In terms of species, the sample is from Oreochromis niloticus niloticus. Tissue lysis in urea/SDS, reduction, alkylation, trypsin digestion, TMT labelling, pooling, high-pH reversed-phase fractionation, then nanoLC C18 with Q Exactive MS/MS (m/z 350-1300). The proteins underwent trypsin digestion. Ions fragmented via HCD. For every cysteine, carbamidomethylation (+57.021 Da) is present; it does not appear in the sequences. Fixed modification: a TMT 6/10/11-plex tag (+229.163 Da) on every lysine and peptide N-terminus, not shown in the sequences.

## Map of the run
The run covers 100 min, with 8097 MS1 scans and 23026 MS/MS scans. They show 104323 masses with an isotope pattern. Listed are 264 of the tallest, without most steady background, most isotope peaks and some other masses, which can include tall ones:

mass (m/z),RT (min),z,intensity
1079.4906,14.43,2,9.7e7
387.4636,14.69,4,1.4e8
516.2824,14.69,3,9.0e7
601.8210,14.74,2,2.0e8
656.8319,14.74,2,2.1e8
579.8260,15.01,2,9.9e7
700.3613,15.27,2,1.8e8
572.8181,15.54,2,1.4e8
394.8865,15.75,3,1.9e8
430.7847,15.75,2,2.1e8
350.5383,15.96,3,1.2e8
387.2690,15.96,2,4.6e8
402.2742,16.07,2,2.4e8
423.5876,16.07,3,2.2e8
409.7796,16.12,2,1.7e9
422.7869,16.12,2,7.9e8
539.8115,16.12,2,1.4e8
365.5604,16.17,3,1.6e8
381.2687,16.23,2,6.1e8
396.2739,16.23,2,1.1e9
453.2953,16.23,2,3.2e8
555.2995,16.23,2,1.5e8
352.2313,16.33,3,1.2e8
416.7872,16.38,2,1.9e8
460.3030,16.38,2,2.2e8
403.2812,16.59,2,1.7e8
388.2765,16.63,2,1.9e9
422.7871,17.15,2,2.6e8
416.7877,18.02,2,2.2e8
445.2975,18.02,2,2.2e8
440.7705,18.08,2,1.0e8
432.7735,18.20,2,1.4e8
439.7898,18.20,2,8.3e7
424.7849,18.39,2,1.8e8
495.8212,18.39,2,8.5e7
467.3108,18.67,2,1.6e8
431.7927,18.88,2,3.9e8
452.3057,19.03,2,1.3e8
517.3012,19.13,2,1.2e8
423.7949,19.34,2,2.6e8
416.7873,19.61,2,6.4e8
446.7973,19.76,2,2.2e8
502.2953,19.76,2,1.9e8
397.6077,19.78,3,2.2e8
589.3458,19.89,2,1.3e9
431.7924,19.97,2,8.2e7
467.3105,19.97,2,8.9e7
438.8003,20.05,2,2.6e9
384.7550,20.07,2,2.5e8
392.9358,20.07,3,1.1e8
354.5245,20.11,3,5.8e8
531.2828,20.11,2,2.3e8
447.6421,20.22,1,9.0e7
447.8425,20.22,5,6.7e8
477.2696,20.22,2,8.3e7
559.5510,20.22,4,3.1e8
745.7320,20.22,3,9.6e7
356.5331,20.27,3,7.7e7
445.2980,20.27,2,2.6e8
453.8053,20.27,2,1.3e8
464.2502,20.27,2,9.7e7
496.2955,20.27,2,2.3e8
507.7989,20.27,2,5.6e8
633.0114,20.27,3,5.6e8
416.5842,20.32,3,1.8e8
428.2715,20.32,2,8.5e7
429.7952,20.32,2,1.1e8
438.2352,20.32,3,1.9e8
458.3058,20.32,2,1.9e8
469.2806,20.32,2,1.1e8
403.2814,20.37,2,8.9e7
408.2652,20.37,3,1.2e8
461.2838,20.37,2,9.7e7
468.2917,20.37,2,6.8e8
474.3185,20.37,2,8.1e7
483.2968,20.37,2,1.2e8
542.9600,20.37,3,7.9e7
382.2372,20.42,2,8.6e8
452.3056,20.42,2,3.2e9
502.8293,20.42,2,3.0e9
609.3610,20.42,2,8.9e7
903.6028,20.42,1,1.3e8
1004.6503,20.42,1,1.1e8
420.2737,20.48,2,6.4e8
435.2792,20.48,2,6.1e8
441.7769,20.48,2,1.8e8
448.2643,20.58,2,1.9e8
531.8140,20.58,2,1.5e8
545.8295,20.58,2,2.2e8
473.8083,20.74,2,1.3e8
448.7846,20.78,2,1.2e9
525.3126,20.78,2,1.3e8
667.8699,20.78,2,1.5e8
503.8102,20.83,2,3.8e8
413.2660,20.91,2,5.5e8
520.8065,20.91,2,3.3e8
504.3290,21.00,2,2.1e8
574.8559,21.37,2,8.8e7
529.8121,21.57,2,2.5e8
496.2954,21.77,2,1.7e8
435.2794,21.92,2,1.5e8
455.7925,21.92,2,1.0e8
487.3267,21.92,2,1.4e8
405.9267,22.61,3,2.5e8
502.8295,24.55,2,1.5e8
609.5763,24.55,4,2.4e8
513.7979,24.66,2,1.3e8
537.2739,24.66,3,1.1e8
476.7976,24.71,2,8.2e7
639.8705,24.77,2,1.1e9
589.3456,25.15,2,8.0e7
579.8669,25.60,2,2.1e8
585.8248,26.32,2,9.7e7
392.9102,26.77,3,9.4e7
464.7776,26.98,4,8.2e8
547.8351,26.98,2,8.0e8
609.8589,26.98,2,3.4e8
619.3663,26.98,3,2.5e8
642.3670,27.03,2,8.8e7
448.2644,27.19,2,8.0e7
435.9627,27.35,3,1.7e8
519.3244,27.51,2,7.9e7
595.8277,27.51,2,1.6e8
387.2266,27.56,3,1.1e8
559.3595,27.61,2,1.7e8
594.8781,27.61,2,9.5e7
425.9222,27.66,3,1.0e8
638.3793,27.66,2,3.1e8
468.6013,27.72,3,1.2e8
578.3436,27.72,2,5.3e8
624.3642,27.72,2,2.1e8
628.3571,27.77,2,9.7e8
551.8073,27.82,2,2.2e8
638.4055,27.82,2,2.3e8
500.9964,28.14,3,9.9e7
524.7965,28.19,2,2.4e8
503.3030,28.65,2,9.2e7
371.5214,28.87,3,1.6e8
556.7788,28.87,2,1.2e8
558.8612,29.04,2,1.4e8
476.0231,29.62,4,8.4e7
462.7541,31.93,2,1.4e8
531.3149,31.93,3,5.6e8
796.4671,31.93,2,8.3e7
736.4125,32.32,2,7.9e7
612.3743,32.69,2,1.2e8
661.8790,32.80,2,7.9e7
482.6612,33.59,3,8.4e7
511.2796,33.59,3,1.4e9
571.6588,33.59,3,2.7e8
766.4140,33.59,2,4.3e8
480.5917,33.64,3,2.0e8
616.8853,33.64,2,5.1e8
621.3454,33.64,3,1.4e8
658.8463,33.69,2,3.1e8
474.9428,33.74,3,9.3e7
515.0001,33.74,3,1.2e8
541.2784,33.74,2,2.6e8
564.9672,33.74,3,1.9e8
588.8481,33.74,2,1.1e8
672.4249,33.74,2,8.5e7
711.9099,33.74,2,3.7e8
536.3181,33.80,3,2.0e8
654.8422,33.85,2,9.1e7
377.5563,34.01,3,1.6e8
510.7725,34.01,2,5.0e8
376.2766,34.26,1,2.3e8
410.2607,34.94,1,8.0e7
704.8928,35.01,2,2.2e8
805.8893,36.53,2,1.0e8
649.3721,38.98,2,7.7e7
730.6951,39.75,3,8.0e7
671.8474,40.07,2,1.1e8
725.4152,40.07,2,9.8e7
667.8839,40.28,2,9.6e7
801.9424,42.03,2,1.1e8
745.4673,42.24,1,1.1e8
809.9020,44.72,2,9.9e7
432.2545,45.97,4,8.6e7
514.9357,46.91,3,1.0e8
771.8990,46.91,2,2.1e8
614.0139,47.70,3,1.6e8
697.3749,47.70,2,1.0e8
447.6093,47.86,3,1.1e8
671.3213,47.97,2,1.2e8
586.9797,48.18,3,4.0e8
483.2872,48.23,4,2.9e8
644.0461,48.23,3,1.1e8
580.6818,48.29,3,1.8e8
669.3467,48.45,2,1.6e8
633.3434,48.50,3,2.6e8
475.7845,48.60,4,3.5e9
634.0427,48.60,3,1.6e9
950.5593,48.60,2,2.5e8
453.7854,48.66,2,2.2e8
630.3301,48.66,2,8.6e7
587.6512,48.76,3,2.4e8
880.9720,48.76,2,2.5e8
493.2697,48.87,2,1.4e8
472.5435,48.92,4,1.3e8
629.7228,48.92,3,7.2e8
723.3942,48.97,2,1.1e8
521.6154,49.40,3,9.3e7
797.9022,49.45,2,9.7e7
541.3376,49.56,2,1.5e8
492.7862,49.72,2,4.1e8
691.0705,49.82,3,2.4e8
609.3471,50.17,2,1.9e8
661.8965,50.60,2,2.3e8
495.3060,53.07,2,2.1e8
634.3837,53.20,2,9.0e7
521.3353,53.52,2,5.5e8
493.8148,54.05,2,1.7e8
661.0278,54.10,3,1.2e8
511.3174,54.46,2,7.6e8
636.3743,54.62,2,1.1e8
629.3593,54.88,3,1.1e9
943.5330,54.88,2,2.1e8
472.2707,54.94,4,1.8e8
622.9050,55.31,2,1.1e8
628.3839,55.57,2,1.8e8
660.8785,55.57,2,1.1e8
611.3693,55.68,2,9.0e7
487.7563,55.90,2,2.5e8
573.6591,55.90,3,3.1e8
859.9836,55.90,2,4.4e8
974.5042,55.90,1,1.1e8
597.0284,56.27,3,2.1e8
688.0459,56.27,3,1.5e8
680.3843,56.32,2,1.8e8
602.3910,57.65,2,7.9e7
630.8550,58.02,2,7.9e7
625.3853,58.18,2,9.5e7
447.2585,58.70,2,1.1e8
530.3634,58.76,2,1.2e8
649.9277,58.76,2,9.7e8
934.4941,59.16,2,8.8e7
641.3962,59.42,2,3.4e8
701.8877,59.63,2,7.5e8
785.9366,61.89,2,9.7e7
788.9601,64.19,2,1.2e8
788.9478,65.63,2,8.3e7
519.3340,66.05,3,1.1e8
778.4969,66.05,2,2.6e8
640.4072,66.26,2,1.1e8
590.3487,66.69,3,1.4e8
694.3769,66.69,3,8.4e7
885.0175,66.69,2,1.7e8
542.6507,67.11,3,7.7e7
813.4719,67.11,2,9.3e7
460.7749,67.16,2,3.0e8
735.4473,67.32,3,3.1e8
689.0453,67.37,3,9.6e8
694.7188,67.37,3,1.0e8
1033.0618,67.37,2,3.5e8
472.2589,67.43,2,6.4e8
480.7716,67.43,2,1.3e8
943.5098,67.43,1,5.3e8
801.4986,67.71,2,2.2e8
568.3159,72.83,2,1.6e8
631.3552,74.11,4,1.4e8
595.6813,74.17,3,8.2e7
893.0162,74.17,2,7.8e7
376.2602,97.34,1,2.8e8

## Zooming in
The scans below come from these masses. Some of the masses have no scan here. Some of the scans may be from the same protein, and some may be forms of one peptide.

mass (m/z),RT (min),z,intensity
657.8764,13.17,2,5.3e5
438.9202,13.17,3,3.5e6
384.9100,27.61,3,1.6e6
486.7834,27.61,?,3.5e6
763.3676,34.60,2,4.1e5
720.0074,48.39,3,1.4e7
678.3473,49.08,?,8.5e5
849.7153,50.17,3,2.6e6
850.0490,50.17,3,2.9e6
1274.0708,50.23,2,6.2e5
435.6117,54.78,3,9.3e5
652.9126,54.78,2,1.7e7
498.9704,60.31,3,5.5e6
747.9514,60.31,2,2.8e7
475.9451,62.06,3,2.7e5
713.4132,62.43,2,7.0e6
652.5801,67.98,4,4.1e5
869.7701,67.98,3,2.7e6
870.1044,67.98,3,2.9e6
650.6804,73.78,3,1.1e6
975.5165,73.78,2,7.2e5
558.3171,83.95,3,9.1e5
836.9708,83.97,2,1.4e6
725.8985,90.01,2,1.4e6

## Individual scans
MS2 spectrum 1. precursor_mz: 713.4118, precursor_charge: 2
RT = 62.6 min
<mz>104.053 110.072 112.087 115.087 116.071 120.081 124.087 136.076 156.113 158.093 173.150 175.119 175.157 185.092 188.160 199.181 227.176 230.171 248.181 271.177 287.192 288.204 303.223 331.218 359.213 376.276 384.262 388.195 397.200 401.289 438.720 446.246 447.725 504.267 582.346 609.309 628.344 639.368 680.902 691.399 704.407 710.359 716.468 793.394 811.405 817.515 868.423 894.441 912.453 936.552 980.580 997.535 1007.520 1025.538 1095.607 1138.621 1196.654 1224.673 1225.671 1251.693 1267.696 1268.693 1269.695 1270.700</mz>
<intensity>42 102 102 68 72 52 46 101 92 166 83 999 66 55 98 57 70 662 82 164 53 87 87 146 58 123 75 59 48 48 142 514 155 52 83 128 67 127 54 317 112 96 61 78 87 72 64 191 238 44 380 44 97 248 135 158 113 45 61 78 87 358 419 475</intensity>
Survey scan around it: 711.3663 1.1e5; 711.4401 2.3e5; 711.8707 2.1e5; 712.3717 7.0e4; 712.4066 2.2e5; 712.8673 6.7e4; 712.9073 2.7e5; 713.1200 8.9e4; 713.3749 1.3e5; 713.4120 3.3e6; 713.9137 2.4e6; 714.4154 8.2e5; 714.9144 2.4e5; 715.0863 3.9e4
Assignments: 175.119 y1, 288.204 y2, 401.289 y3, 716.468 y6, 817.515 y7, 980.580 y8, 1095.607 y9, 331.218 b1, 446.246 b2, 609.309 b3, 710.359 b4, 811.405 b5, 912.453 b6, 1025.538 b7, 1138.621 b8, 158.093 y1-NH3, 271.177 y2-NH3, 384.262 y3-NH3, 793.394 b5-H2O, 894.441 b6-H2O, 1007.520 b7-H2O, 303.223 a1, 704.407 prec-H2O++, 199.181 internal-LL-CO, 227.176 internal-LL, 112.087 R-NH3 immonium, 136.076 Y immonium, 230.171 intact tag
Candidates:
#1 TDYTTTLLLR (prob. 99%)
Protein: Dedicator of cytokinesis 2 (DOCK2, I3JBP7)

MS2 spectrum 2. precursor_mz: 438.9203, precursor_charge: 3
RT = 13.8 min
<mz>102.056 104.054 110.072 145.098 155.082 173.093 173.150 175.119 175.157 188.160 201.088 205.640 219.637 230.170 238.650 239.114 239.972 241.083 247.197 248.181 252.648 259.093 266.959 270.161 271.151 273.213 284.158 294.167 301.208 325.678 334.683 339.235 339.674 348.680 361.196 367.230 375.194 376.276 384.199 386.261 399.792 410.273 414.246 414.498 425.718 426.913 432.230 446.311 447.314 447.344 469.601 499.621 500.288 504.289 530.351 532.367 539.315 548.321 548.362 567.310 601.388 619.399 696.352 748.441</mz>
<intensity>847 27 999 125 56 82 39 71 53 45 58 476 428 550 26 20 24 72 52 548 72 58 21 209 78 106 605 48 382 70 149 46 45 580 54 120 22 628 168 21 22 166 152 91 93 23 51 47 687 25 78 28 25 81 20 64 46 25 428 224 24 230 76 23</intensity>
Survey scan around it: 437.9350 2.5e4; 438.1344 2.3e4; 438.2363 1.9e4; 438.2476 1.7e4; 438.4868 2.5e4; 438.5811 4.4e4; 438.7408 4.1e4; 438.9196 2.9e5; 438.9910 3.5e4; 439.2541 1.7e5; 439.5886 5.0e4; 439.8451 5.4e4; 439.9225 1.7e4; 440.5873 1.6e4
Assignments: 376.276 y1, 447.314 y2, 548.362 y3, 619.399 y4, 748.441 y5, 301.208 b1, 219.637 b2++, 567.310 b3, 284.158 b3++, 696.352 b4, 348.680 b4++, 384.199 b5++, 530.351 y3-H2O, 601.388 y4-H2O, 339.674 b4-H2O++, 375.194 b5-H2O++, 425.718 b6-H2O++, 273.213 a1, 410.273 a2, 539.315 a3, 145.098 internal-AT-CO, 155.082 internal-AT-H2O, 173.093 internal-AT, 201.088 internal-EA, 241.083 internal-EE-H2O, 259.093 internal-EE, 102.056 E immonium, 110.072 H immonium, 230.170 intact tag
Candidates:
#1 AHEEATAK (prob. 99%)
Protein: Dedicator of cytokinesis 2 (DOCK2, I3JBP7)

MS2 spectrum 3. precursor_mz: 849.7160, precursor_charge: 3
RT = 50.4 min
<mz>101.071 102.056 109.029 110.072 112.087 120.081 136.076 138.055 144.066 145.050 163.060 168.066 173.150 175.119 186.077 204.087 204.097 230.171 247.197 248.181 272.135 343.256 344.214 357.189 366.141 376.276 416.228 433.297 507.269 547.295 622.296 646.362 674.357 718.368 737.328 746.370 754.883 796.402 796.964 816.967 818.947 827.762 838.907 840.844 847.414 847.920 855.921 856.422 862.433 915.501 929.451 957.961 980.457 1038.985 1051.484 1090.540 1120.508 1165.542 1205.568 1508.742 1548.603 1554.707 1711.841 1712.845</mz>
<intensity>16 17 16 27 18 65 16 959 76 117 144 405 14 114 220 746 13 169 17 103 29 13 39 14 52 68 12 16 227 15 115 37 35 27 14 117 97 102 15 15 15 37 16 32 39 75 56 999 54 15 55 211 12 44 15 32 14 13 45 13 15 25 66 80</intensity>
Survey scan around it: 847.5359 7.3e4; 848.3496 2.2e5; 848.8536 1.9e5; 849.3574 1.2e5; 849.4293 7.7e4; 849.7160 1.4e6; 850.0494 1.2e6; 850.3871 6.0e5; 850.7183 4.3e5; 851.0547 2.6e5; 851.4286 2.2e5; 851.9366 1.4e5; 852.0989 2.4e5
Assignments: 175.119 y1, 507.269 y4, 622.296 y5, 737.328 y6, 1165.542 y10, 344.214 b1, 272.135 y2-NH3, 138.055 oxonium HexNAc fragment, 144.066 oxonium HexNAc fragment, 168.066 oxonium HexNAc-2H2O, 186.077 oxonium HexNAc-H2O, 204.087 oxonium HexNAc, 366.141 oxonium HexHexNAc, 754.883 Y0++, 856.422 Y1++, 929.451 Y1+Fuc++, 957.961 Y2++, 1038.985 Y3++, 1711.841 Y1, 112.087 R-NH3 immonium, 120.081 F immonium, 230.171 intact tag, 1712.845 Y1 13C
Candidates:
#1 N[Glycan:HexNAc2Hex3Fuc1]VTDIDDAFNR (prob. 90%)
Protein: Beta-hexosaminidase (HEXB, A0A669ESP4)

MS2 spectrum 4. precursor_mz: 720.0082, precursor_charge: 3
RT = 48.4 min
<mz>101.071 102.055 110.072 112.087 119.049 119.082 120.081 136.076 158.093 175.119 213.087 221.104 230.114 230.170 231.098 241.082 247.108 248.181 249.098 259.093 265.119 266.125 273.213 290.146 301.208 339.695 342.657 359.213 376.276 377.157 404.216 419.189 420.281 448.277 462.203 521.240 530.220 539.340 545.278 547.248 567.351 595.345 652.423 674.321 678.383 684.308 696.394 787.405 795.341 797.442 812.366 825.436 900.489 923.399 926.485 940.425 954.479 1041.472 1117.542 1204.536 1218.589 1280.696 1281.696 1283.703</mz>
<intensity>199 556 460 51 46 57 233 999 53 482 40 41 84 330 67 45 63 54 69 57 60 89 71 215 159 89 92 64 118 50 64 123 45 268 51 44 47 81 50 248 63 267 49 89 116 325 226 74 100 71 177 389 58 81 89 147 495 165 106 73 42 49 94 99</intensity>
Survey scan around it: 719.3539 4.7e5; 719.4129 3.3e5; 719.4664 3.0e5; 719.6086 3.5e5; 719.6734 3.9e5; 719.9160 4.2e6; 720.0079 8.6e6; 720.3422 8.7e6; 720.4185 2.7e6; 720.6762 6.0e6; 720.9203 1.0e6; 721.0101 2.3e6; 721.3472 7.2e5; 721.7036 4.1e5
Assignments: 175.119 y1, 290.146 y2, 419.189 y3, 547.248 y4, 684.308 y5, 342.657 y5++, 812.366 y6, 940.425 y7, 1041.472 y8, 521.240 y8++, 1204.536 y9, 301.208 b1, 448.277 b2, 595.345 b3, 696.394 b4, 825.436 b5, 954.479 b6, 1117.542 b7, 1218.589 b8, 158.093 y1-NH3, 530.220 y4-NH3, 795.341 y6-NH3, 923.399 y7-NH3, 462.203 y7-NH3++, 678.383 b4-H2O, 273.213 a1, 420.281 a2, 567.351 a3, 797.442 a5, 926.485 a6, 213.087 internal-TE-H2O, 230.114 internal-TQ, 231.098 internal-TE, 241.082 internal-EE-H2O, 247.108 internal-YT-H2O, 259.093 internal-EE, 265.119 internal-YT, 266.125 internal-QH, 101.071 Q immonium, 102.055 E immonium, 110.072 H immonium, 112.087 R-NH3 immonium, 120.081 F immonium, 136.076 Y immonium, 230.170 intact tag
Candidates:
#1 AFFTEEYTQQHQEDR (prob. 99%)
Protein: Dedicator of cytokinesis 2 (DOCK2, I3JBP7)

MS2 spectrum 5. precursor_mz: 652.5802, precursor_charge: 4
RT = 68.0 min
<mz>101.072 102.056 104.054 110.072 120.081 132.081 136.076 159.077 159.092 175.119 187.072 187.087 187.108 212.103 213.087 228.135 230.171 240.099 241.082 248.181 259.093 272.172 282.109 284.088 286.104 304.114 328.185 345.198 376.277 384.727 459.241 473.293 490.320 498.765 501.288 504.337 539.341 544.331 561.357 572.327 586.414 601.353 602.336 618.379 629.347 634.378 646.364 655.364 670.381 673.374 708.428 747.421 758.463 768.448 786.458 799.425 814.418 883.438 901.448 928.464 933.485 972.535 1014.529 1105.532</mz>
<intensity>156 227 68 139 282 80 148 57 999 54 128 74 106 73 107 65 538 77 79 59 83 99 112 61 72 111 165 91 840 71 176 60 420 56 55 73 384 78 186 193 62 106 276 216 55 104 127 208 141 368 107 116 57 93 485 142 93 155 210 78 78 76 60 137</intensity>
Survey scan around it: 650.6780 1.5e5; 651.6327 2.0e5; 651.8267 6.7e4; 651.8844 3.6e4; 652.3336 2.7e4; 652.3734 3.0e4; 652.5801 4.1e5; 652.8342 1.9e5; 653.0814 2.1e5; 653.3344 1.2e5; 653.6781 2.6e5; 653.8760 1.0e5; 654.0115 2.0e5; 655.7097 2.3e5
Assignments: 376.277 y1, 490.320 y2, 618.379 y3, 747.421 y4, 933.485 y6, 1105.532 y8, 345.198 b1, 459.241 b2, 572.327 b3, 673.374 b4, 786.458 b5, 972.535 b6, 473.293 y2-NH3, 601.353 y3-NH3, 655.364 b4-H2O, 768.448 b5-H2O, 544.331 a3, 758.463 a5, 159.077 internal-GE-CO, 187.072 internal-GE, 228.135 internal-NL, 241.082 internal-EE-H2O, 259.093 internal-EE, 286.104 internal-TSD-H2O, 304.114 internal-TSD, 101.072 Q immonium, 102.056 E immonium, 159.092 W immonium, 230.171 intact tag
Candidates:
#1 DNLTLWTSDVQGDGEEQNK (prob. 99%)
Protein: 14-3-3 protein epsilon (YWHAE, A0A669CUJ8)

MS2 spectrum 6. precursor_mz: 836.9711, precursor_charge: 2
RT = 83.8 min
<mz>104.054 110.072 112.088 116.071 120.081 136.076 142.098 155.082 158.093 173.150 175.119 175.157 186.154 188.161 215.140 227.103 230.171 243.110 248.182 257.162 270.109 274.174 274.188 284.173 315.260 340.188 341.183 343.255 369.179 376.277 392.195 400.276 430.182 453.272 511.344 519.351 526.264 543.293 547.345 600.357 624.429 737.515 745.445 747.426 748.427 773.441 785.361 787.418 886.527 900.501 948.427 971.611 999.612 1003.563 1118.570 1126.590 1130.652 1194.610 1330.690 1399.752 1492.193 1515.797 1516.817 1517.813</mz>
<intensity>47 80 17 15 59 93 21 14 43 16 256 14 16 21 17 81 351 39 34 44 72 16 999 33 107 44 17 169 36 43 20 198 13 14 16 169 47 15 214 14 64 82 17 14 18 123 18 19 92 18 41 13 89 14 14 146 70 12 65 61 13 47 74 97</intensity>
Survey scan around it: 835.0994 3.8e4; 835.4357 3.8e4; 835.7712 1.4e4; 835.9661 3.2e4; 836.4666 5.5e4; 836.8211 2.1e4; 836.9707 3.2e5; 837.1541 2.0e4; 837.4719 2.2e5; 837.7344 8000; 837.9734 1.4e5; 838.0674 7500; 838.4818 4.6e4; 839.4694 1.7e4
Assignments: 175.119 y1, 274.188 y2, 543.293 y5, 787.418 y7, 900.501 y8, 1126.590 y10, 1330.690 y12, 343.255 b1, 400.276 b2, 547.345 b3, 773.441 b5, 886.527 b6, 999.612 b7, 1130.652 b8, 1399.752 b11, 158.093 y1-NH3, 257.162 y2-NH3, 526.264 y5-NH3, 315.260 a1, 519.351 a3, 745.445 a5, 971.611 a7, 155.082 internal-PG, 227.103 internal-PE, 270.109 internal-PGD, 340.188 internal-PEI, 369.179 internal-PGDV, 453.272 internal-PEII, 104.054 M immonium, 112.088 R-NH3 immonium, 120.081 F immonium, 230.171 intact tag
Candidates:
#1 LGFPEIIMPGDVR (prob. 99%)
Protein: Dedicator of cytokinesis 2 (DOCK2, I3JBP7)

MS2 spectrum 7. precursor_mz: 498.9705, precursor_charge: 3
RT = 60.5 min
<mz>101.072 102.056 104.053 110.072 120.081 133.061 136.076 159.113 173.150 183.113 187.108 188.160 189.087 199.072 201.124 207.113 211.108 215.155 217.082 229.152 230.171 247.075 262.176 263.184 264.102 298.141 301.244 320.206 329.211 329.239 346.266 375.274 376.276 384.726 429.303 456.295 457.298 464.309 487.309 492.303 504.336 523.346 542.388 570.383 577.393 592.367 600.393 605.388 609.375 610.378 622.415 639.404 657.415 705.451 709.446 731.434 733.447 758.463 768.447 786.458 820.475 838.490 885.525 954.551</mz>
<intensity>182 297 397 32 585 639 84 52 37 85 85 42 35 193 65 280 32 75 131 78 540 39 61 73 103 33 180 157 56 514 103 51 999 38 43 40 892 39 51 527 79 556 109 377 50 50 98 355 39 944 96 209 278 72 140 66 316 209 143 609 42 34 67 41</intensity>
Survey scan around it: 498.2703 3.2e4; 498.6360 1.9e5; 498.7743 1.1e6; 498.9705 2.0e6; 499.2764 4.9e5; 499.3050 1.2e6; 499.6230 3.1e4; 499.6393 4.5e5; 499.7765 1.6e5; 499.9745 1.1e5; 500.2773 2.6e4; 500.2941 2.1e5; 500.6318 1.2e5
Assignments: 376.276 y1, 523.346 y2, 262.176 y2++, 610.378 y3, 709.446 y4, 838.490 y5, 329.239 b1, 457.298 b2, 570.383 b3, 657.415 b4, 786.458 b5, 885.525 b6, 592.367 y3-H2O, 820.475 y5-H2O, 639.404 b4-H2O, 768.447 b5-H2O, 954.551 b7-H2O, 301.244 a1, 429.303 a2, 542.388 a3, 758.463 a5, 159.113 internal-VS-CO, 183.113 internal-IS-H2O, 187.108 internal-VS, 189.087 internal-SE-CO, 199.072 internal-SE-H2O, 201.124 internal-IS, 217.082 internal-SE, 101.072 Q immonium, 102.056 E immonium, 120.081 F immonium, 230.171 intact tag
Candidates:
#1 VQISEVSFK (prob. 99%)
Protein: Beta-hexosaminidase (HEXB, A0A669ESP4)

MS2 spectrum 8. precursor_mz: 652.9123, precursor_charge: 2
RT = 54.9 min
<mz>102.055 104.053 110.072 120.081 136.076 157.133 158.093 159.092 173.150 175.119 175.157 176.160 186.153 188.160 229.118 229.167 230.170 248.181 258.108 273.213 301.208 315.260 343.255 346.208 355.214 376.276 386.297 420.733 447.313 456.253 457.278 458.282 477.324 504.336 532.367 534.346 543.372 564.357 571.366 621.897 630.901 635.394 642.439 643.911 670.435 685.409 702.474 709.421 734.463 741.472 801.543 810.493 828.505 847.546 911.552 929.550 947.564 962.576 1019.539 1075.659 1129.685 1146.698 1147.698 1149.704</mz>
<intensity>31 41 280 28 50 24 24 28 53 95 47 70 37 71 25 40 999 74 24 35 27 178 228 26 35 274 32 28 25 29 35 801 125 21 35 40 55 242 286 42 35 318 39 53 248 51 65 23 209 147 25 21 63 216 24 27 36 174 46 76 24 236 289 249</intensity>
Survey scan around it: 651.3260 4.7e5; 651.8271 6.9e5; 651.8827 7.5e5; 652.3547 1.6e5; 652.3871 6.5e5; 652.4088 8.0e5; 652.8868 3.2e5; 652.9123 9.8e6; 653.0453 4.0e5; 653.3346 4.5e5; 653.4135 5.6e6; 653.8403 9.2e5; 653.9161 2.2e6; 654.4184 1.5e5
Assignments: 376.276 y1, 477.324 y2, 564.357 y3, 635.394 y4, 734.463 y5, 847.546 y6, 962.576 y7, 343.255 b1, 458.282 b2, 571.366 b3, 670.435 b4, 741.472 b5, 828.505 b6, 929.550 b7, 810.493 b6-H2O, 315.260 a1, 543.372 a3, 642.439 a4, 643.911 prec-H2O++, 229.118 internal-DI, 230.170 intact tag
Candidates:
#1 LDIVASTK (prob. 99%)
Protein: Beta-hexosaminidase (HEXB, A0A669ESP4)

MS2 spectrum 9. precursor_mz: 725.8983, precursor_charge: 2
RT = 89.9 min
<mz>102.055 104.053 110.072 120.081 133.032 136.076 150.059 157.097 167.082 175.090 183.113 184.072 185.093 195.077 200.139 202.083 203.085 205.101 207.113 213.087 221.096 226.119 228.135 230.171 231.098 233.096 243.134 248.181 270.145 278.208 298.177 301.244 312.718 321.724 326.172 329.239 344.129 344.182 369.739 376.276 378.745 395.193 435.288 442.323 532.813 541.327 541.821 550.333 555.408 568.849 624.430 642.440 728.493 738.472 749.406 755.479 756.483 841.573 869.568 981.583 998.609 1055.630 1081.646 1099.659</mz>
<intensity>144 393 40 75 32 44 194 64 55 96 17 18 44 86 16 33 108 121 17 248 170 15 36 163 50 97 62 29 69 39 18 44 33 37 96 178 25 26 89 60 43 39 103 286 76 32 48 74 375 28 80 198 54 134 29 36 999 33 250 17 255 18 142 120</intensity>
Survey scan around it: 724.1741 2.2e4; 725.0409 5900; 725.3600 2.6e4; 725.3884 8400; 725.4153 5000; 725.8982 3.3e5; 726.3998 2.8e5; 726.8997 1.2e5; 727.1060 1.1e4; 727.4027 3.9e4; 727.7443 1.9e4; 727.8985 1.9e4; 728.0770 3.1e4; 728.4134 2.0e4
Assignments: 150.059 y1, 221.096 y2, 329.239 b1, 442.323 b2, 555.408 b3, 642.440 b4, 756.483 b5, 869.568 b6, 998.609 b7, 1099.659 b8, 203.085 y2-H2O, 624.430 b4-H2O, 738.472 b5-H2O, 981.583 b7-NH3, 1081.646 b8-H2O, 301.244 a1, 728.493 a5, 841.573 a6, 184.072 internal-SN-H2O, 200.139 internal-NL-CO, 202.083 internal-SN, 205.101 internal-TM-CO, 213.087 internal-ET-H2O, 228.135 internal-NL, 231.098 internal-ET, 233.096 internal-TM, 243.134 internal-LE, 326.172 internal-LET-H2O, 344.182 internal-LET, 102.055 E immonium, 104.053 M immonium, 230.171 intact tag
Candidates:
#1 VILSNLETMAM (prob. 99%)
Protein: Beta-hexosaminidase (HEXB, A0A669ESP4)

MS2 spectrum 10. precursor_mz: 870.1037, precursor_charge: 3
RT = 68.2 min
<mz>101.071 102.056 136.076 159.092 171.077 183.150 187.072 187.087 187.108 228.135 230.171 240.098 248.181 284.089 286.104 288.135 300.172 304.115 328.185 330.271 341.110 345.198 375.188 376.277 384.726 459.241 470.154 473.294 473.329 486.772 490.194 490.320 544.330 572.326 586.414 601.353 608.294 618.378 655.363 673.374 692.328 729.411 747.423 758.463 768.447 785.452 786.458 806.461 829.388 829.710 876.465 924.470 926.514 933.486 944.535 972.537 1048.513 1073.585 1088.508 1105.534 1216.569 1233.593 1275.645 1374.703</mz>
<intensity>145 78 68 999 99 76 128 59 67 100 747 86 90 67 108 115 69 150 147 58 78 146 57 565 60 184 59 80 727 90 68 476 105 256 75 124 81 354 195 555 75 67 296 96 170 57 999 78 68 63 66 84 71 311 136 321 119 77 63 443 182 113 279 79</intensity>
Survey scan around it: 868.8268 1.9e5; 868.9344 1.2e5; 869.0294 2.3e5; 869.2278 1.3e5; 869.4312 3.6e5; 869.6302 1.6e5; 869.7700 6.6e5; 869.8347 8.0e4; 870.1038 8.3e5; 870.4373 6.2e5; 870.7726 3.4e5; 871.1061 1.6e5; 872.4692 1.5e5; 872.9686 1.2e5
Assignments: 376.277 y1, 490.320 y2, 618.378 y3, 747.423 y4, 876.465 y5, 933.486 y6, 1048.513 y7, 1105.534 y8, 1233.593 y9, 345.198 b1, 459.241 b2, 572.326 b3, 673.374 b4, 786.458 b5, 972.537 b6, 1073.585 b7, 1275.645 b9, 1374.703 b10, 473.294 y2-NH3, 601.353 y3-NH3, 729.411 y4-H2O, 1088.508 y8-NH3, 1216.569 y9-NH3, 608.294 y9-H2O++, 655.363 b4-H2O, 768.447 b5-H2O, 544.330 a3, 758.463 a5, 187.072 internal-GE, 228.135 internal-NL, 286.104 internal-TSD-H2O, 288.135 internal-WT, 300.172 internal-LW, 304.115 internal-TSD, 490.194 internal-WTSD, 101.071 Q immonium, 102.056 E immonium, 159.092 W immonium, 230.171 intact tag
Candidates:
#1 DNLTLWTSDVQGDGEEQNK with an M+1 precursor (prob. 99%)
Protein: 14-3-3 protein epsilon (YWHAE, A0A669CUJ8)

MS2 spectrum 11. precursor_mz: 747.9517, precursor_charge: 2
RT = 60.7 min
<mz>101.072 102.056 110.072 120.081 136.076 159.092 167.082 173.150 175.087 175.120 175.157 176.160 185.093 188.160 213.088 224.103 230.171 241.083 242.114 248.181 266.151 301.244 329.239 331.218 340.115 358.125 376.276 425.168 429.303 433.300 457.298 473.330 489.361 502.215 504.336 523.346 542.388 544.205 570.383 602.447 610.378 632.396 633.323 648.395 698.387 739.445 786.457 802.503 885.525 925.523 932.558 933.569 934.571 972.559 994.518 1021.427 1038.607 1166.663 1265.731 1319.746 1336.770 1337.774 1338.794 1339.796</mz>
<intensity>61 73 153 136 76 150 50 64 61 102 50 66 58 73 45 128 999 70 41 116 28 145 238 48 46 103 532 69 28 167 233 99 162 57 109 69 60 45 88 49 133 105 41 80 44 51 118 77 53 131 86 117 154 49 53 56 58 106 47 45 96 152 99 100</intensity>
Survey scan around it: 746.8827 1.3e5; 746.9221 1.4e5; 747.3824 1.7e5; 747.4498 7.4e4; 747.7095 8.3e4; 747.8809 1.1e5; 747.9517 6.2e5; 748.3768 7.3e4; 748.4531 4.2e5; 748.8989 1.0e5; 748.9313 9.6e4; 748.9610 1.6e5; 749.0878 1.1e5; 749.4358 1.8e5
Same neutral mass as scan 7, at another charge and at about the same time. Recurring here: scan 7's b1, b2, b3, b5, b6, y1, y2 and y3.
Assignments: 376.276 y1, 523.346 y2, 610.378 y3, 925.523 y6, 1038.607 y7, 1166.663 y8, 329.239 b1, 457.298 b2, 570.383 b3, 786.457 b5, 885.525 b6, 972.559 b7, 301.244 a1, 429.303 a2, 542.388 a3, 739.445 prec-NH3++, 101.072 Q immonium, 102.056 E immonium, 120.081 F immonium, 230.171 intact tag
Candidates:
#1 VQISEVSFK (prob. 99%)
Protein: Beta-hexosaminidase (HEXB, A0A669ESP4)

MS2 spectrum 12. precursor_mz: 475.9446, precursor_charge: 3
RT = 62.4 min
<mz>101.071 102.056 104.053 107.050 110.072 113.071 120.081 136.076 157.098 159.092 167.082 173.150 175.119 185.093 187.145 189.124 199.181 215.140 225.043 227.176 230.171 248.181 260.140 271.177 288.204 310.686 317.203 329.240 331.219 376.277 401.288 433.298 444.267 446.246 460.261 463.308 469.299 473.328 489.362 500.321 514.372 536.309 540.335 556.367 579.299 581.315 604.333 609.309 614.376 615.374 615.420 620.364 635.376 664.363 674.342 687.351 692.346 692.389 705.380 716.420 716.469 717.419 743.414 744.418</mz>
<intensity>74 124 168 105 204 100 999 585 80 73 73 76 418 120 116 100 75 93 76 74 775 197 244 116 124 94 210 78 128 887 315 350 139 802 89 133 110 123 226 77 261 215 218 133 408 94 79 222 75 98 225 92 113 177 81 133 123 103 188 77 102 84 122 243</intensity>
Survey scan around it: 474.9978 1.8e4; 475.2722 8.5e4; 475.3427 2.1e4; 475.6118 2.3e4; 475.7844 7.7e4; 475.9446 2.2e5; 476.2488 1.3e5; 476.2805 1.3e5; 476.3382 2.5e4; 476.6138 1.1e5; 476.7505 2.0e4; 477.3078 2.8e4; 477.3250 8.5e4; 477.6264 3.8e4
The same neutral mass as scan 1, at another charge and at about the same time. Recurring here: that scan's b1, b2, b3, y1, y2, y3 and y6.
Assignments: 175.119 y1, 288.204 y2, 401.288 y3, 514.372 y4, 615.420 y5, 716.469 y6, 331.219 b1, 446.246 b2, 609.309 b3, 271.177 y2-NH3, 692.346 b4-H2O, 581.315 a3, 136.076 Y immonium, 230.171 intact tag
Candidates:
#1 TDYTTTLLLR (prob. 99%)
Protein: Dedicator of cytokinesis 2 (DOCK2, I3JBP7)

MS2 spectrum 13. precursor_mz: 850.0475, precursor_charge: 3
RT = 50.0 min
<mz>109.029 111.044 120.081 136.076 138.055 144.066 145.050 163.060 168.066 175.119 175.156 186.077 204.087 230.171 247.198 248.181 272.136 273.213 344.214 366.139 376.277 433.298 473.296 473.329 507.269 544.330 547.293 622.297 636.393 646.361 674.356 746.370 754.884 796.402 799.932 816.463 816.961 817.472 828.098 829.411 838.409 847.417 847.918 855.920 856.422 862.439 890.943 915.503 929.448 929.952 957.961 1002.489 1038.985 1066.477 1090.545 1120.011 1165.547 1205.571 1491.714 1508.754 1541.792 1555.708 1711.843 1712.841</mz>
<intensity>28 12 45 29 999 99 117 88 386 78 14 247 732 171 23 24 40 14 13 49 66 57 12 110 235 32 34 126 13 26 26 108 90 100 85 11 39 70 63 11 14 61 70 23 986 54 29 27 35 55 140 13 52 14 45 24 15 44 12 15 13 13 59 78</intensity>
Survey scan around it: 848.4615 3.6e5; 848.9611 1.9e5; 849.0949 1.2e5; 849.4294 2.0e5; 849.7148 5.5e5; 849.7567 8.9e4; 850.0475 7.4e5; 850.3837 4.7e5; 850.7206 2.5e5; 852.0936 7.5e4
Assignments: 175.119 y1, 507.269 y4, 622.297 y5, 1066.477 y9, 1165.547 y10, 344.214 b1, 544.330 b3, 1002.489 b7, 272.136 y2-NH3, 138.055 oxonium HexNAc fragment, 144.066 oxonium HexNAc fragment, 168.066 oxonium HexNAc-2H2O, 186.077 oxonium HexNAc-H2O, 204.087 oxonium HexNAc, 366.139 oxonium HexHexNAc, 754.884 Y0++, 856.422 Y1++, 929.448 Y1+Fuc++, 957.961 Y2++, 1038.985 Y3++, 1120.011 Y4++, 1508.754 Y0, 1711.843 Y1, 120.081 F immonium, 230.171 intact tag, 929.952 Y1+Fuc++ 13C, 1712.841 Y1 13C
Candidates:
#1 N[Glycan:HexNAc2Hex3Fuc1]VTDIDDAFNR with an M+1 precursor (prob. 90%)
Protein: Beta-hexosaminidase (HEXB, A0A669ESP4)

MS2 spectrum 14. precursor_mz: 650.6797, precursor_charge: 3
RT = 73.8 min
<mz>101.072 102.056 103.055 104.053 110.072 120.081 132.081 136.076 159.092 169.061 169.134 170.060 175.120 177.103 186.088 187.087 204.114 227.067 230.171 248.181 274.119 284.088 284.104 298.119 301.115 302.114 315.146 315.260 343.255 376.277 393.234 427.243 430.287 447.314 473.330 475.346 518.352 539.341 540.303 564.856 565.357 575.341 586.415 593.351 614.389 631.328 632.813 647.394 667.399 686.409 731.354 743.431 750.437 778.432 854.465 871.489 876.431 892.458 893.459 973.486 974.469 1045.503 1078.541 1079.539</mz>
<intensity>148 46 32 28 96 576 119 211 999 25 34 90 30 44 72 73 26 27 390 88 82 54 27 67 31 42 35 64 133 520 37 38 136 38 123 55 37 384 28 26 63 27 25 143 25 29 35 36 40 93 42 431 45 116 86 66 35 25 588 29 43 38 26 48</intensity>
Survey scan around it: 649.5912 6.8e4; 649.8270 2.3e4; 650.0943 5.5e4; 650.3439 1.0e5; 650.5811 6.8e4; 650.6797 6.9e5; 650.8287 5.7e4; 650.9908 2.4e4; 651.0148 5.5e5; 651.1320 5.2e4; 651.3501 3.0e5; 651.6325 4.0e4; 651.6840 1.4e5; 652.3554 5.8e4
Assignments: 376.277 y1, 539.341 y2, 686.409 y3, 743.431 y4, 871.489 y5, 343.255 b1, 430.287 b2, 593.351 b3, 778.432 b5, 893.459 b6, 1079.539 b7, 854.465 y5-NH3, 575.341 b3-H2O, 876.431 b6-NH3, 315.260 a1, 565.357 a3, 750.437 a5, 186.088 internal-GQ, 274.119 internal-DW-CO, 301.115 internal-GQD, 302.114 internal-DW, 315.146 internal-WQ, 101.072 Q immonium, 120.081 F immonium, 136.076 Y immonium, 159.092 W immonium, 230.171 intact tag
Candidates:
#1 ISYGQDWQGFYK (prob. 99%)
Protein: a variant or close relative of Beta-hexosaminidase (HEXB, A0A669ESP4)

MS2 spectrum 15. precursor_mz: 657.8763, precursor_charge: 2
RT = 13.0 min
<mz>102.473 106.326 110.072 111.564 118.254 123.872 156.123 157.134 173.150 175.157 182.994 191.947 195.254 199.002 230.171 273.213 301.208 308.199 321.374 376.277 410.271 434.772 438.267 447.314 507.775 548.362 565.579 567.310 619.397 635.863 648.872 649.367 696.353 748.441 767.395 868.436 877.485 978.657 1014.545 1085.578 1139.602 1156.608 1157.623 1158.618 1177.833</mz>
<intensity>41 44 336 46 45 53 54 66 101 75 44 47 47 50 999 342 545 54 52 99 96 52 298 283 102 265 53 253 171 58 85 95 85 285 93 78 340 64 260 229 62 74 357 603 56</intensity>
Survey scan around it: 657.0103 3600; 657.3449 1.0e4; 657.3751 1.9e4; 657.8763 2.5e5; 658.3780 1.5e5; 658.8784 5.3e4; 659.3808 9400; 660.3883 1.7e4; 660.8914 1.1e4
The same neutral mass as scan 2, at another charge. Shared peaks include scan 2's b1, b3, b4, y1, y2, y3, y4 and y5.
Assignments: 376.277 y1, 447.314 y2, 548.362 y3, 619.397 y4, 748.441 y5, 877.485 y6, 1014.545 y7, 507.775 y7++, 301.208 b1, 438.267 b2, 567.310 b3, 696.353 b4, 767.395 b5, 868.436 b6, 273.213 a1, 410.271 a2, 648.872 prec-H2O++, 649.367 prec-NH3++, 110.072 H immonium, 230.171 intact tag
Candidates:
#1 AHEEATAK (prob. 99%)
Protein: Dedicator of cytokinesis 2 (DOCK2, I3JBP7)

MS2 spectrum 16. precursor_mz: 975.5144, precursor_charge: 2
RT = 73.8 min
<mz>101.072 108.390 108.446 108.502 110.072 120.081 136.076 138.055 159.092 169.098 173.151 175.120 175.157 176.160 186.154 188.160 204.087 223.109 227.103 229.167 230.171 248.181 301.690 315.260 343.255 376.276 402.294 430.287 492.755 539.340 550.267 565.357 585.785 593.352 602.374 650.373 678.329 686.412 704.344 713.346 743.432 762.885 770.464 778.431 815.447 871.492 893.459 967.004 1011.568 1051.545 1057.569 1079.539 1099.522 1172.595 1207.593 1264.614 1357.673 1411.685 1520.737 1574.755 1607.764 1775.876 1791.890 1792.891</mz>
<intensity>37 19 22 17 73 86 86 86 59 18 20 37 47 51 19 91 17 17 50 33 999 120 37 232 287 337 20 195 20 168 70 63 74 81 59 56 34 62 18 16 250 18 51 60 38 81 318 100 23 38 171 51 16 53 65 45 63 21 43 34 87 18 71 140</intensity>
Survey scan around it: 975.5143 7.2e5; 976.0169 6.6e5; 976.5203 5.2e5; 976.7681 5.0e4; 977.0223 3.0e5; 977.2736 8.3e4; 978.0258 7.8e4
Same neutral mass as scan 14, at another charge and at about the same time. The peaks in common include scan 14's b5, b6, b7, y1, y2, y3, y4 and y5.
Assignments: 376.276 y1, 539.340 y2, 686.412 y3, 743.432 y4, 871.492 y5, 1057.569 y6, 1172.595 y7, 1357.673 y9, 1520.737 y10, 1607.764 y11, 343.255 b1, 430.287 b2, 593.352 b3, 650.373 b4, 778.431 b5, 893.459 b6, 1079.539 b7, 1207.593 b8, 1264.614 b9, 1411.685 b10, 1574.755 b11, 315.260 a1, 402.294 a2, 565.357 a3, 1051.545 a7, 967.004 prec-NH3++, 101.072 Q immonium, 120.081 F immonium, 136.076 Y immonium, 159.092 W immonium, 230.171 intact tag
Candidates:
#1 ISYGQDWQGFYK (prob. 99%)
Protein: a variant or close relative of Beta-hexosaminidase (HEXB, A0A669ESP4)

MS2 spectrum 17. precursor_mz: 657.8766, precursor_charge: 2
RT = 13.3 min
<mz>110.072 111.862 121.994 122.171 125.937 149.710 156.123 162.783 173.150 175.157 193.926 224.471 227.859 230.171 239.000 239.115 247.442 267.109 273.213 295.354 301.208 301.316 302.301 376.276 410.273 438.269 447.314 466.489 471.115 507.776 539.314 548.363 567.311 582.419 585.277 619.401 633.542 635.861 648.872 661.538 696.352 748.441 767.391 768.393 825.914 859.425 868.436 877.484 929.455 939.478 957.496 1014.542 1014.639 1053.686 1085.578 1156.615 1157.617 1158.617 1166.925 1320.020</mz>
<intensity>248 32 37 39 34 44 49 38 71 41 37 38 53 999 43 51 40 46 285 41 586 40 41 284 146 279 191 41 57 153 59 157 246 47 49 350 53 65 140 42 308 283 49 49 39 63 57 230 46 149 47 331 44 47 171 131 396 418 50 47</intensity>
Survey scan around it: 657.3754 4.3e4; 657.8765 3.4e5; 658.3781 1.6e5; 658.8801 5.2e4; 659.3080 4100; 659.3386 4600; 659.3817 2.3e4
Same neutral mass as scan 2, in a different charge state and at about the same time. Recurring here: scan 2's b1, b3, b4, y1, y2, y3, y4 and y5.
Assignments: 376.276 y1, 447.314 y2, 548.363 y3, 619.401 y4, 748.441 y5, 877.484 y6, 1014.542 y7, 507.776 y7++, 301.208 b1, 438.269 b2, 567.311 b3, 696.352 b4, 767.391 b5, 868.436 b6, 939.478 b7, 273.213 a1, 410.273 a2, 539.314 a3, 648.872 prec-H2O++, 239.115 internal-HE-CO, 267.109 internal-HE, 110.072 H immonium, 230.171 intact tag
Candidates:
#1 AHEEATAK (prob. 99%)
Protein: Dedicator of cytokinesis 2 (DOCK2, I3JBP7)

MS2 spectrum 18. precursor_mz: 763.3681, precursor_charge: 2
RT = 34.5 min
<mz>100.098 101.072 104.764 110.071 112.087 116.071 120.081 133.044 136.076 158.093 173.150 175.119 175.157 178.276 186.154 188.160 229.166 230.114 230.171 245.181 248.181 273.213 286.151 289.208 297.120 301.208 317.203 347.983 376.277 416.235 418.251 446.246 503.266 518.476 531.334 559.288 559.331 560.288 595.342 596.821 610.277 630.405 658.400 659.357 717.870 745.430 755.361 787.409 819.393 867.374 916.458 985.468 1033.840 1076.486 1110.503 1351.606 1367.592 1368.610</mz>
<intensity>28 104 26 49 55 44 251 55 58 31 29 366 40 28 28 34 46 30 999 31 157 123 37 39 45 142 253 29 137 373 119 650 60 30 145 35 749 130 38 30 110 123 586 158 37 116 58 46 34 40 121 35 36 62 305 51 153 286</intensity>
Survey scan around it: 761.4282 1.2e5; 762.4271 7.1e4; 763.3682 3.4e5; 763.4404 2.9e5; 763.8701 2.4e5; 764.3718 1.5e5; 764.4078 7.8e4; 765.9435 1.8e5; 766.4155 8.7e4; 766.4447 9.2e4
Assignments: 175.119 y1, 610.277 y4, 867.374 y6, 1110.503 y9, 301.208 b1, 416.235 b2, 503.266 b3, 560.288 b4, 659.357 b5, 787.409 b6, 916.458 b7, 1076.486 b8, 1351.606 b10, 158.093 y1-NH3, 286.151 y2-NH3, 273.213 a1, 101.072 Q immonium, 112.087 R-NH3 immonium, 120.081 F immonium, 133.044 C(cam) immonium, 230.171 intact tag
Candidates:
#1 ADSGVQECFQR (prob. 99%)
Protein: G protein subunit alpha z (GNAZ, I3J6S9)

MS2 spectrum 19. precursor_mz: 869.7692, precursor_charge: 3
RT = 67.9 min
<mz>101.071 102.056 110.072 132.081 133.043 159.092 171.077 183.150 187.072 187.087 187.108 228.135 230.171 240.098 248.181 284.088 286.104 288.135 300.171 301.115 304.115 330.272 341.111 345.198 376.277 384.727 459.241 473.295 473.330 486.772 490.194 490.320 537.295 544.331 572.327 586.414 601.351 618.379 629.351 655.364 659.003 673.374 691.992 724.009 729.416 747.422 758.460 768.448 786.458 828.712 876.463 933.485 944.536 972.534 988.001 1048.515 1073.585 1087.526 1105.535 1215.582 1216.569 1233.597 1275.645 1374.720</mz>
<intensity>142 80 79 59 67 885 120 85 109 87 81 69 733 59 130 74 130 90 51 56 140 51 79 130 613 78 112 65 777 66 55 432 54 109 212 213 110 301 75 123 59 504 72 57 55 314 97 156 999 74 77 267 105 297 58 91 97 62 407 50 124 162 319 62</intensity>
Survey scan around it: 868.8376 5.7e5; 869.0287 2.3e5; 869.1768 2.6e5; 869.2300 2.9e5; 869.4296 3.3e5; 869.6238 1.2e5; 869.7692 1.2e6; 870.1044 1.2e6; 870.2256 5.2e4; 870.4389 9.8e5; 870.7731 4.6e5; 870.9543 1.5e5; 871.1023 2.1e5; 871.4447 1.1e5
The same neutral mass as scan 5, at another charge and at about the same time. Recurring here: that scan's b5, b6, y1, y2, y3, y4, y6 and y8.
Assignments: 376.277 y1, 490.320 y2, 618.379 y3, 747.422 y4, 876.463 y5, 933.485 y6, 1048.515 y7, 1105.535 y8, 1233.597 y9, 345.198 b1, 459.241 b2, 572.327 b3, 673.374 b4, 786.458 b5, 972.534 b6, 1073.585 b7, 1275.645 b9, 1374.720 b10, 473.295 y2-NH3, 601.351 y3-NH3, 729.416 y4-H2O, 1087.526 y8-H2O, 1215.582 y9-H2O, 1216.569 y9-NH3, 655.364 b4-H2O, 768.448 b5-H2O, 544.331 a3, 758.460 a5, 187.072 internal-GE, 228.135 internal-NL, 286.104 internal-TSD-H2O, 288.135 internal-WT, 300.171 internal-LW, 301.115 internal-QGD, 304.115 internal-TSD, 490.194 internal-WTSD, 101.071 Q immonium, 102.056 E immonium, 159.092 W immonium, 230.171 intact tag
Candidates:
#1 DNLTLWTSDVQGDGEEQNK (prob. 99%)
Protein: 14-3-3 protein epsilon (YWHAE, A0A669CUJ8)

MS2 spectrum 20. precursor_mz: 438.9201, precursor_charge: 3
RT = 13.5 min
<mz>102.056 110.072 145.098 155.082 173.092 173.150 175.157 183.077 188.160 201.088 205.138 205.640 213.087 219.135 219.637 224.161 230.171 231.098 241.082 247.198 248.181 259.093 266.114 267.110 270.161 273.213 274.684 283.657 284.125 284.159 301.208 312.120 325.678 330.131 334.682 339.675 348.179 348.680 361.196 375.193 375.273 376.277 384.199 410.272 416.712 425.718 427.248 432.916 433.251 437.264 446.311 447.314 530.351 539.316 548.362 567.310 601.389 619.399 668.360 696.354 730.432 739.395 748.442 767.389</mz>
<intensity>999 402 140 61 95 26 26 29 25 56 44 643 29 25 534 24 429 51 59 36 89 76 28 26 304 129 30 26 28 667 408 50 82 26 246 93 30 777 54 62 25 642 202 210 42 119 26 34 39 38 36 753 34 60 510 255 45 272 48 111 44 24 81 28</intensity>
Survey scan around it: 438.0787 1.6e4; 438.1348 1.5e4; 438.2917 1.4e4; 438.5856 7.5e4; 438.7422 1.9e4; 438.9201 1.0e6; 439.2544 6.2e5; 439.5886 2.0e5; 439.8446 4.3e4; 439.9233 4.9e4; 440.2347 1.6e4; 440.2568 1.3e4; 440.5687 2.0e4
The same neutral mass as scan 17, in a different charge state and at about the same time. Recurring here: scan 17's b3, b4, b5, y1, y2, y3, y4 and y5.
Assignments: 376.277 y1, 447.314 y2, 224.161 y2++, 548.362 y3, 274.684 y3++, 619.399 y4, 748.442 y5, 301.208 b1, 219.637 b2++, 567.310 b3, 284.159 b3++, 696.354 b4, 348.680 b4++, 767.389 b5, 384.199 b5++, 530.351 y3-H2O, 601.389 y4-H2O, 730.432 y5-H2O, 339.675 b4-H2O++, 375.193 b5-H2O++, 425.718 b6-H2O++, 273.213 a1, 410.272 a2, 539.316 a3, 668.360 a4, 739.395 a5, 432.916 prec-H2O+++, 145.098 internal-AT-CO, 155.082 internal-AT-H2O, 173.092 internal-AT, 183.077 internal-EA-H2O, 201.088 internal-EA, 231.098 internal-EE-CO, 241.082 internal-EE-H2O, 259.093 internal-EE, 267.110 internal-HE, 312.120 internal-EEA-H2O, 330.131 internal-EEA, 102.056 E immonium, 110.072 H immonium, 230.171 intact tag, 433.251 prec-H2O+++ 13C
Candidates:
#1 AHEEATAK (prob. 99%)
Protein: Dedicator of cytokinesis 2 (DOCK2, I3JBP7)

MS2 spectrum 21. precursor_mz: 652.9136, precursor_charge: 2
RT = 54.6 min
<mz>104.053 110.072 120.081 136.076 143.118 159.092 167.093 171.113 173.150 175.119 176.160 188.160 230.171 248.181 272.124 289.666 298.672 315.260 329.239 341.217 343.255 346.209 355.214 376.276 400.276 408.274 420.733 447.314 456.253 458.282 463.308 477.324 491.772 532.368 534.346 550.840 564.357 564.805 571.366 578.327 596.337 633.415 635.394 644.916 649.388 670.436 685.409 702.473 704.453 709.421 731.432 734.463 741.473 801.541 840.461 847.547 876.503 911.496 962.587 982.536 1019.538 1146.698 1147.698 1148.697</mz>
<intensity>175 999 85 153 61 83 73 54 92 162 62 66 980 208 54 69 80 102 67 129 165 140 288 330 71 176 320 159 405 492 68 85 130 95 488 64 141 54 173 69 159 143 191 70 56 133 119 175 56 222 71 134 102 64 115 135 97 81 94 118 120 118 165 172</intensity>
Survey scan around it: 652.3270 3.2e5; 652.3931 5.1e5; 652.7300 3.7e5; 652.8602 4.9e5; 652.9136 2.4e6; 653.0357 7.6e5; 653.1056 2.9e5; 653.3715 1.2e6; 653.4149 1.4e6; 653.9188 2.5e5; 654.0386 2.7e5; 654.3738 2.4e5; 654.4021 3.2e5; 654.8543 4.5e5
Same precursor as scan 8 and at about the same time. Shared peaks include scan 8's b4, b5, y1, y2, y3, y4, y5 and y6.
Assignments: 376.276 y1, 477.324 y2, 564.357 y3, 635.394 y4, 734.463 y5, 847.547 y6, 343.255 b1, 458.282 b2, 571.366 b3, 670.436 b4, 741.473 b5, 315.260 a1, 230.171 intact tag
Candidates:
#1 LDIVASTK (prob. 99%)
Protein: Beta-hexosaminidase (HEXB, A0A669ESP4)

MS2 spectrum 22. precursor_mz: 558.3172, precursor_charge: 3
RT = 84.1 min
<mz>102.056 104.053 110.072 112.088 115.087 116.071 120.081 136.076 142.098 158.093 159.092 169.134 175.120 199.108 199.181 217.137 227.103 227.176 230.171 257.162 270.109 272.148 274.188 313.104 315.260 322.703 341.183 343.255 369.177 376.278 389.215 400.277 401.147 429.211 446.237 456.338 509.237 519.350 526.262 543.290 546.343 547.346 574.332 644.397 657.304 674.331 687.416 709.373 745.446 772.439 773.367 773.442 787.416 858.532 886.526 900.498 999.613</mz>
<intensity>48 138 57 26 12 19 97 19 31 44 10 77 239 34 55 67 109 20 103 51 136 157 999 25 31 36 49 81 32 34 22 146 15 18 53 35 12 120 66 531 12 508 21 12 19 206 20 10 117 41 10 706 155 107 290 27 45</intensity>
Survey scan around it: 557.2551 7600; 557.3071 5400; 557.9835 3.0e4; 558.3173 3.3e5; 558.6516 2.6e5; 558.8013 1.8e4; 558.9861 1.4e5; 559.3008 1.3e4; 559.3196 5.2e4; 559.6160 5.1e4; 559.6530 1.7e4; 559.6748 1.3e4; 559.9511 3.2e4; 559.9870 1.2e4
Same neutral mass as scan 6, at another charge and at about the same time. Shared peaks include scan 6's b5, b6, b7, y1, y2, y5, y7 and y8.
Assignments: 175.120 y1, 274.188 y2, 389.215 y3, 446.237 y4, 543.290 y5, 272.148 y5++, 674.331 y6, 787.416 y7, 900.498 y8, 343.255 b1, 400.277 b2, 547.346 b3, 644.397 b4, 773.442 b5, 886.526 b6, 999.613 b7, 158.093 y1-NH3, 257.162 y2-NH3, 429.211 y4-NH3, 526.262 y5-NH3, 657.304 y6-NH3, 315.260 a1, 519.350 a3, 745.446 a5, 858.532 a6, 199.108 internal-PE-CO, 199.181 internal-II-CO, 227.103 internal-PE, 227.176 internal-II, 270.109 internal-PGD, 369.177 internal-PGDV, 401.147 internal-MPGD, 102.056 E immonium, 104.053 M immonium, 112.088 R-NH3 immonium, 120.081 F immonium, 230.171 intact tag
Candidates:
#1 LGFPEIIMPGDVR (prob. 99%)
Protein: Dedicator of cytokinesis 2 (DOCK2, I3JBP7)

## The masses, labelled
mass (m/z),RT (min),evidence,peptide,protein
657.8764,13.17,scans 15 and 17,AHEEATAK,DOCK2
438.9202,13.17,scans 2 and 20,AHEEATAK,DOCK2
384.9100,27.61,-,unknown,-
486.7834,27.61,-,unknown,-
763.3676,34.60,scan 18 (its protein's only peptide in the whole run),ADSGVQECFQR,GNAZ (rests on one peptide)
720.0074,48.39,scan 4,AFFTEEYTQQHQEDR,DOCK2
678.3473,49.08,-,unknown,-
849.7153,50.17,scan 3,N[Glycan:HexNAc2Hex3Fuc1]VTDIDDAFNR,HEXB
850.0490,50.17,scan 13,N[Glycan:HexNAc2Hex3Fuc1]VTDIDDAFNR with an M+1 precursor,HEXB
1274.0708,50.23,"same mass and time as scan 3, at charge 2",N[Glycan:HexNAc2Hex3Fuc1]VTDIDDAFNR,HEXB
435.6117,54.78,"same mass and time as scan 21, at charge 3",LDIVASTK,HEXB
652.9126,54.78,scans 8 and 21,LDIVASTK,HEXB
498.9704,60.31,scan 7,VQISEVSFK,HEXB
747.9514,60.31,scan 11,VQISEVSFK,HEXB
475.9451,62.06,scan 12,TDYTTTLLLR,DOCK2
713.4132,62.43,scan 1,TDYTTTLLLR,DOCK2
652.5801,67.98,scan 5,DNLTLWTSDVQGDGEEQNK,YWHAE
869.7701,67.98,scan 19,DNLTLWTSDVQGDGEEQNK,YWHAE
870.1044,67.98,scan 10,DNLTLWTSDVQGDGEEQNK with an M+1 precursor,YWHAE
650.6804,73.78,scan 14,ISYGQDWQGFYK,a variant or close relative of HEXB
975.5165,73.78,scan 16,ISYGQDWQGFYK,a variant or close relative of HEXB
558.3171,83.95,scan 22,LGFPEIIMPGDVR,DOCK2
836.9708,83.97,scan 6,LGFPEIIMPGDVR,DOCK2
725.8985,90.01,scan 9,VILSNLETMAM,HEXB

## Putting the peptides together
- Scans 1, 2, 4, 6, 12, 15, 17, 20 and 22: 4 peptides of Dedicator of cytokinesis 2 (DOCK2, I3JBP7). These scans cover residues 150-157, 368-380, 746-755 and 1481-1495 of its 1665 residues.
- Scans 3, 7, 8, 9, 11, 13, 14, 16 and 21: 5 peptides of Beta-hexosaminidase (HEXB, A0A669ESP4) or of its close relatives.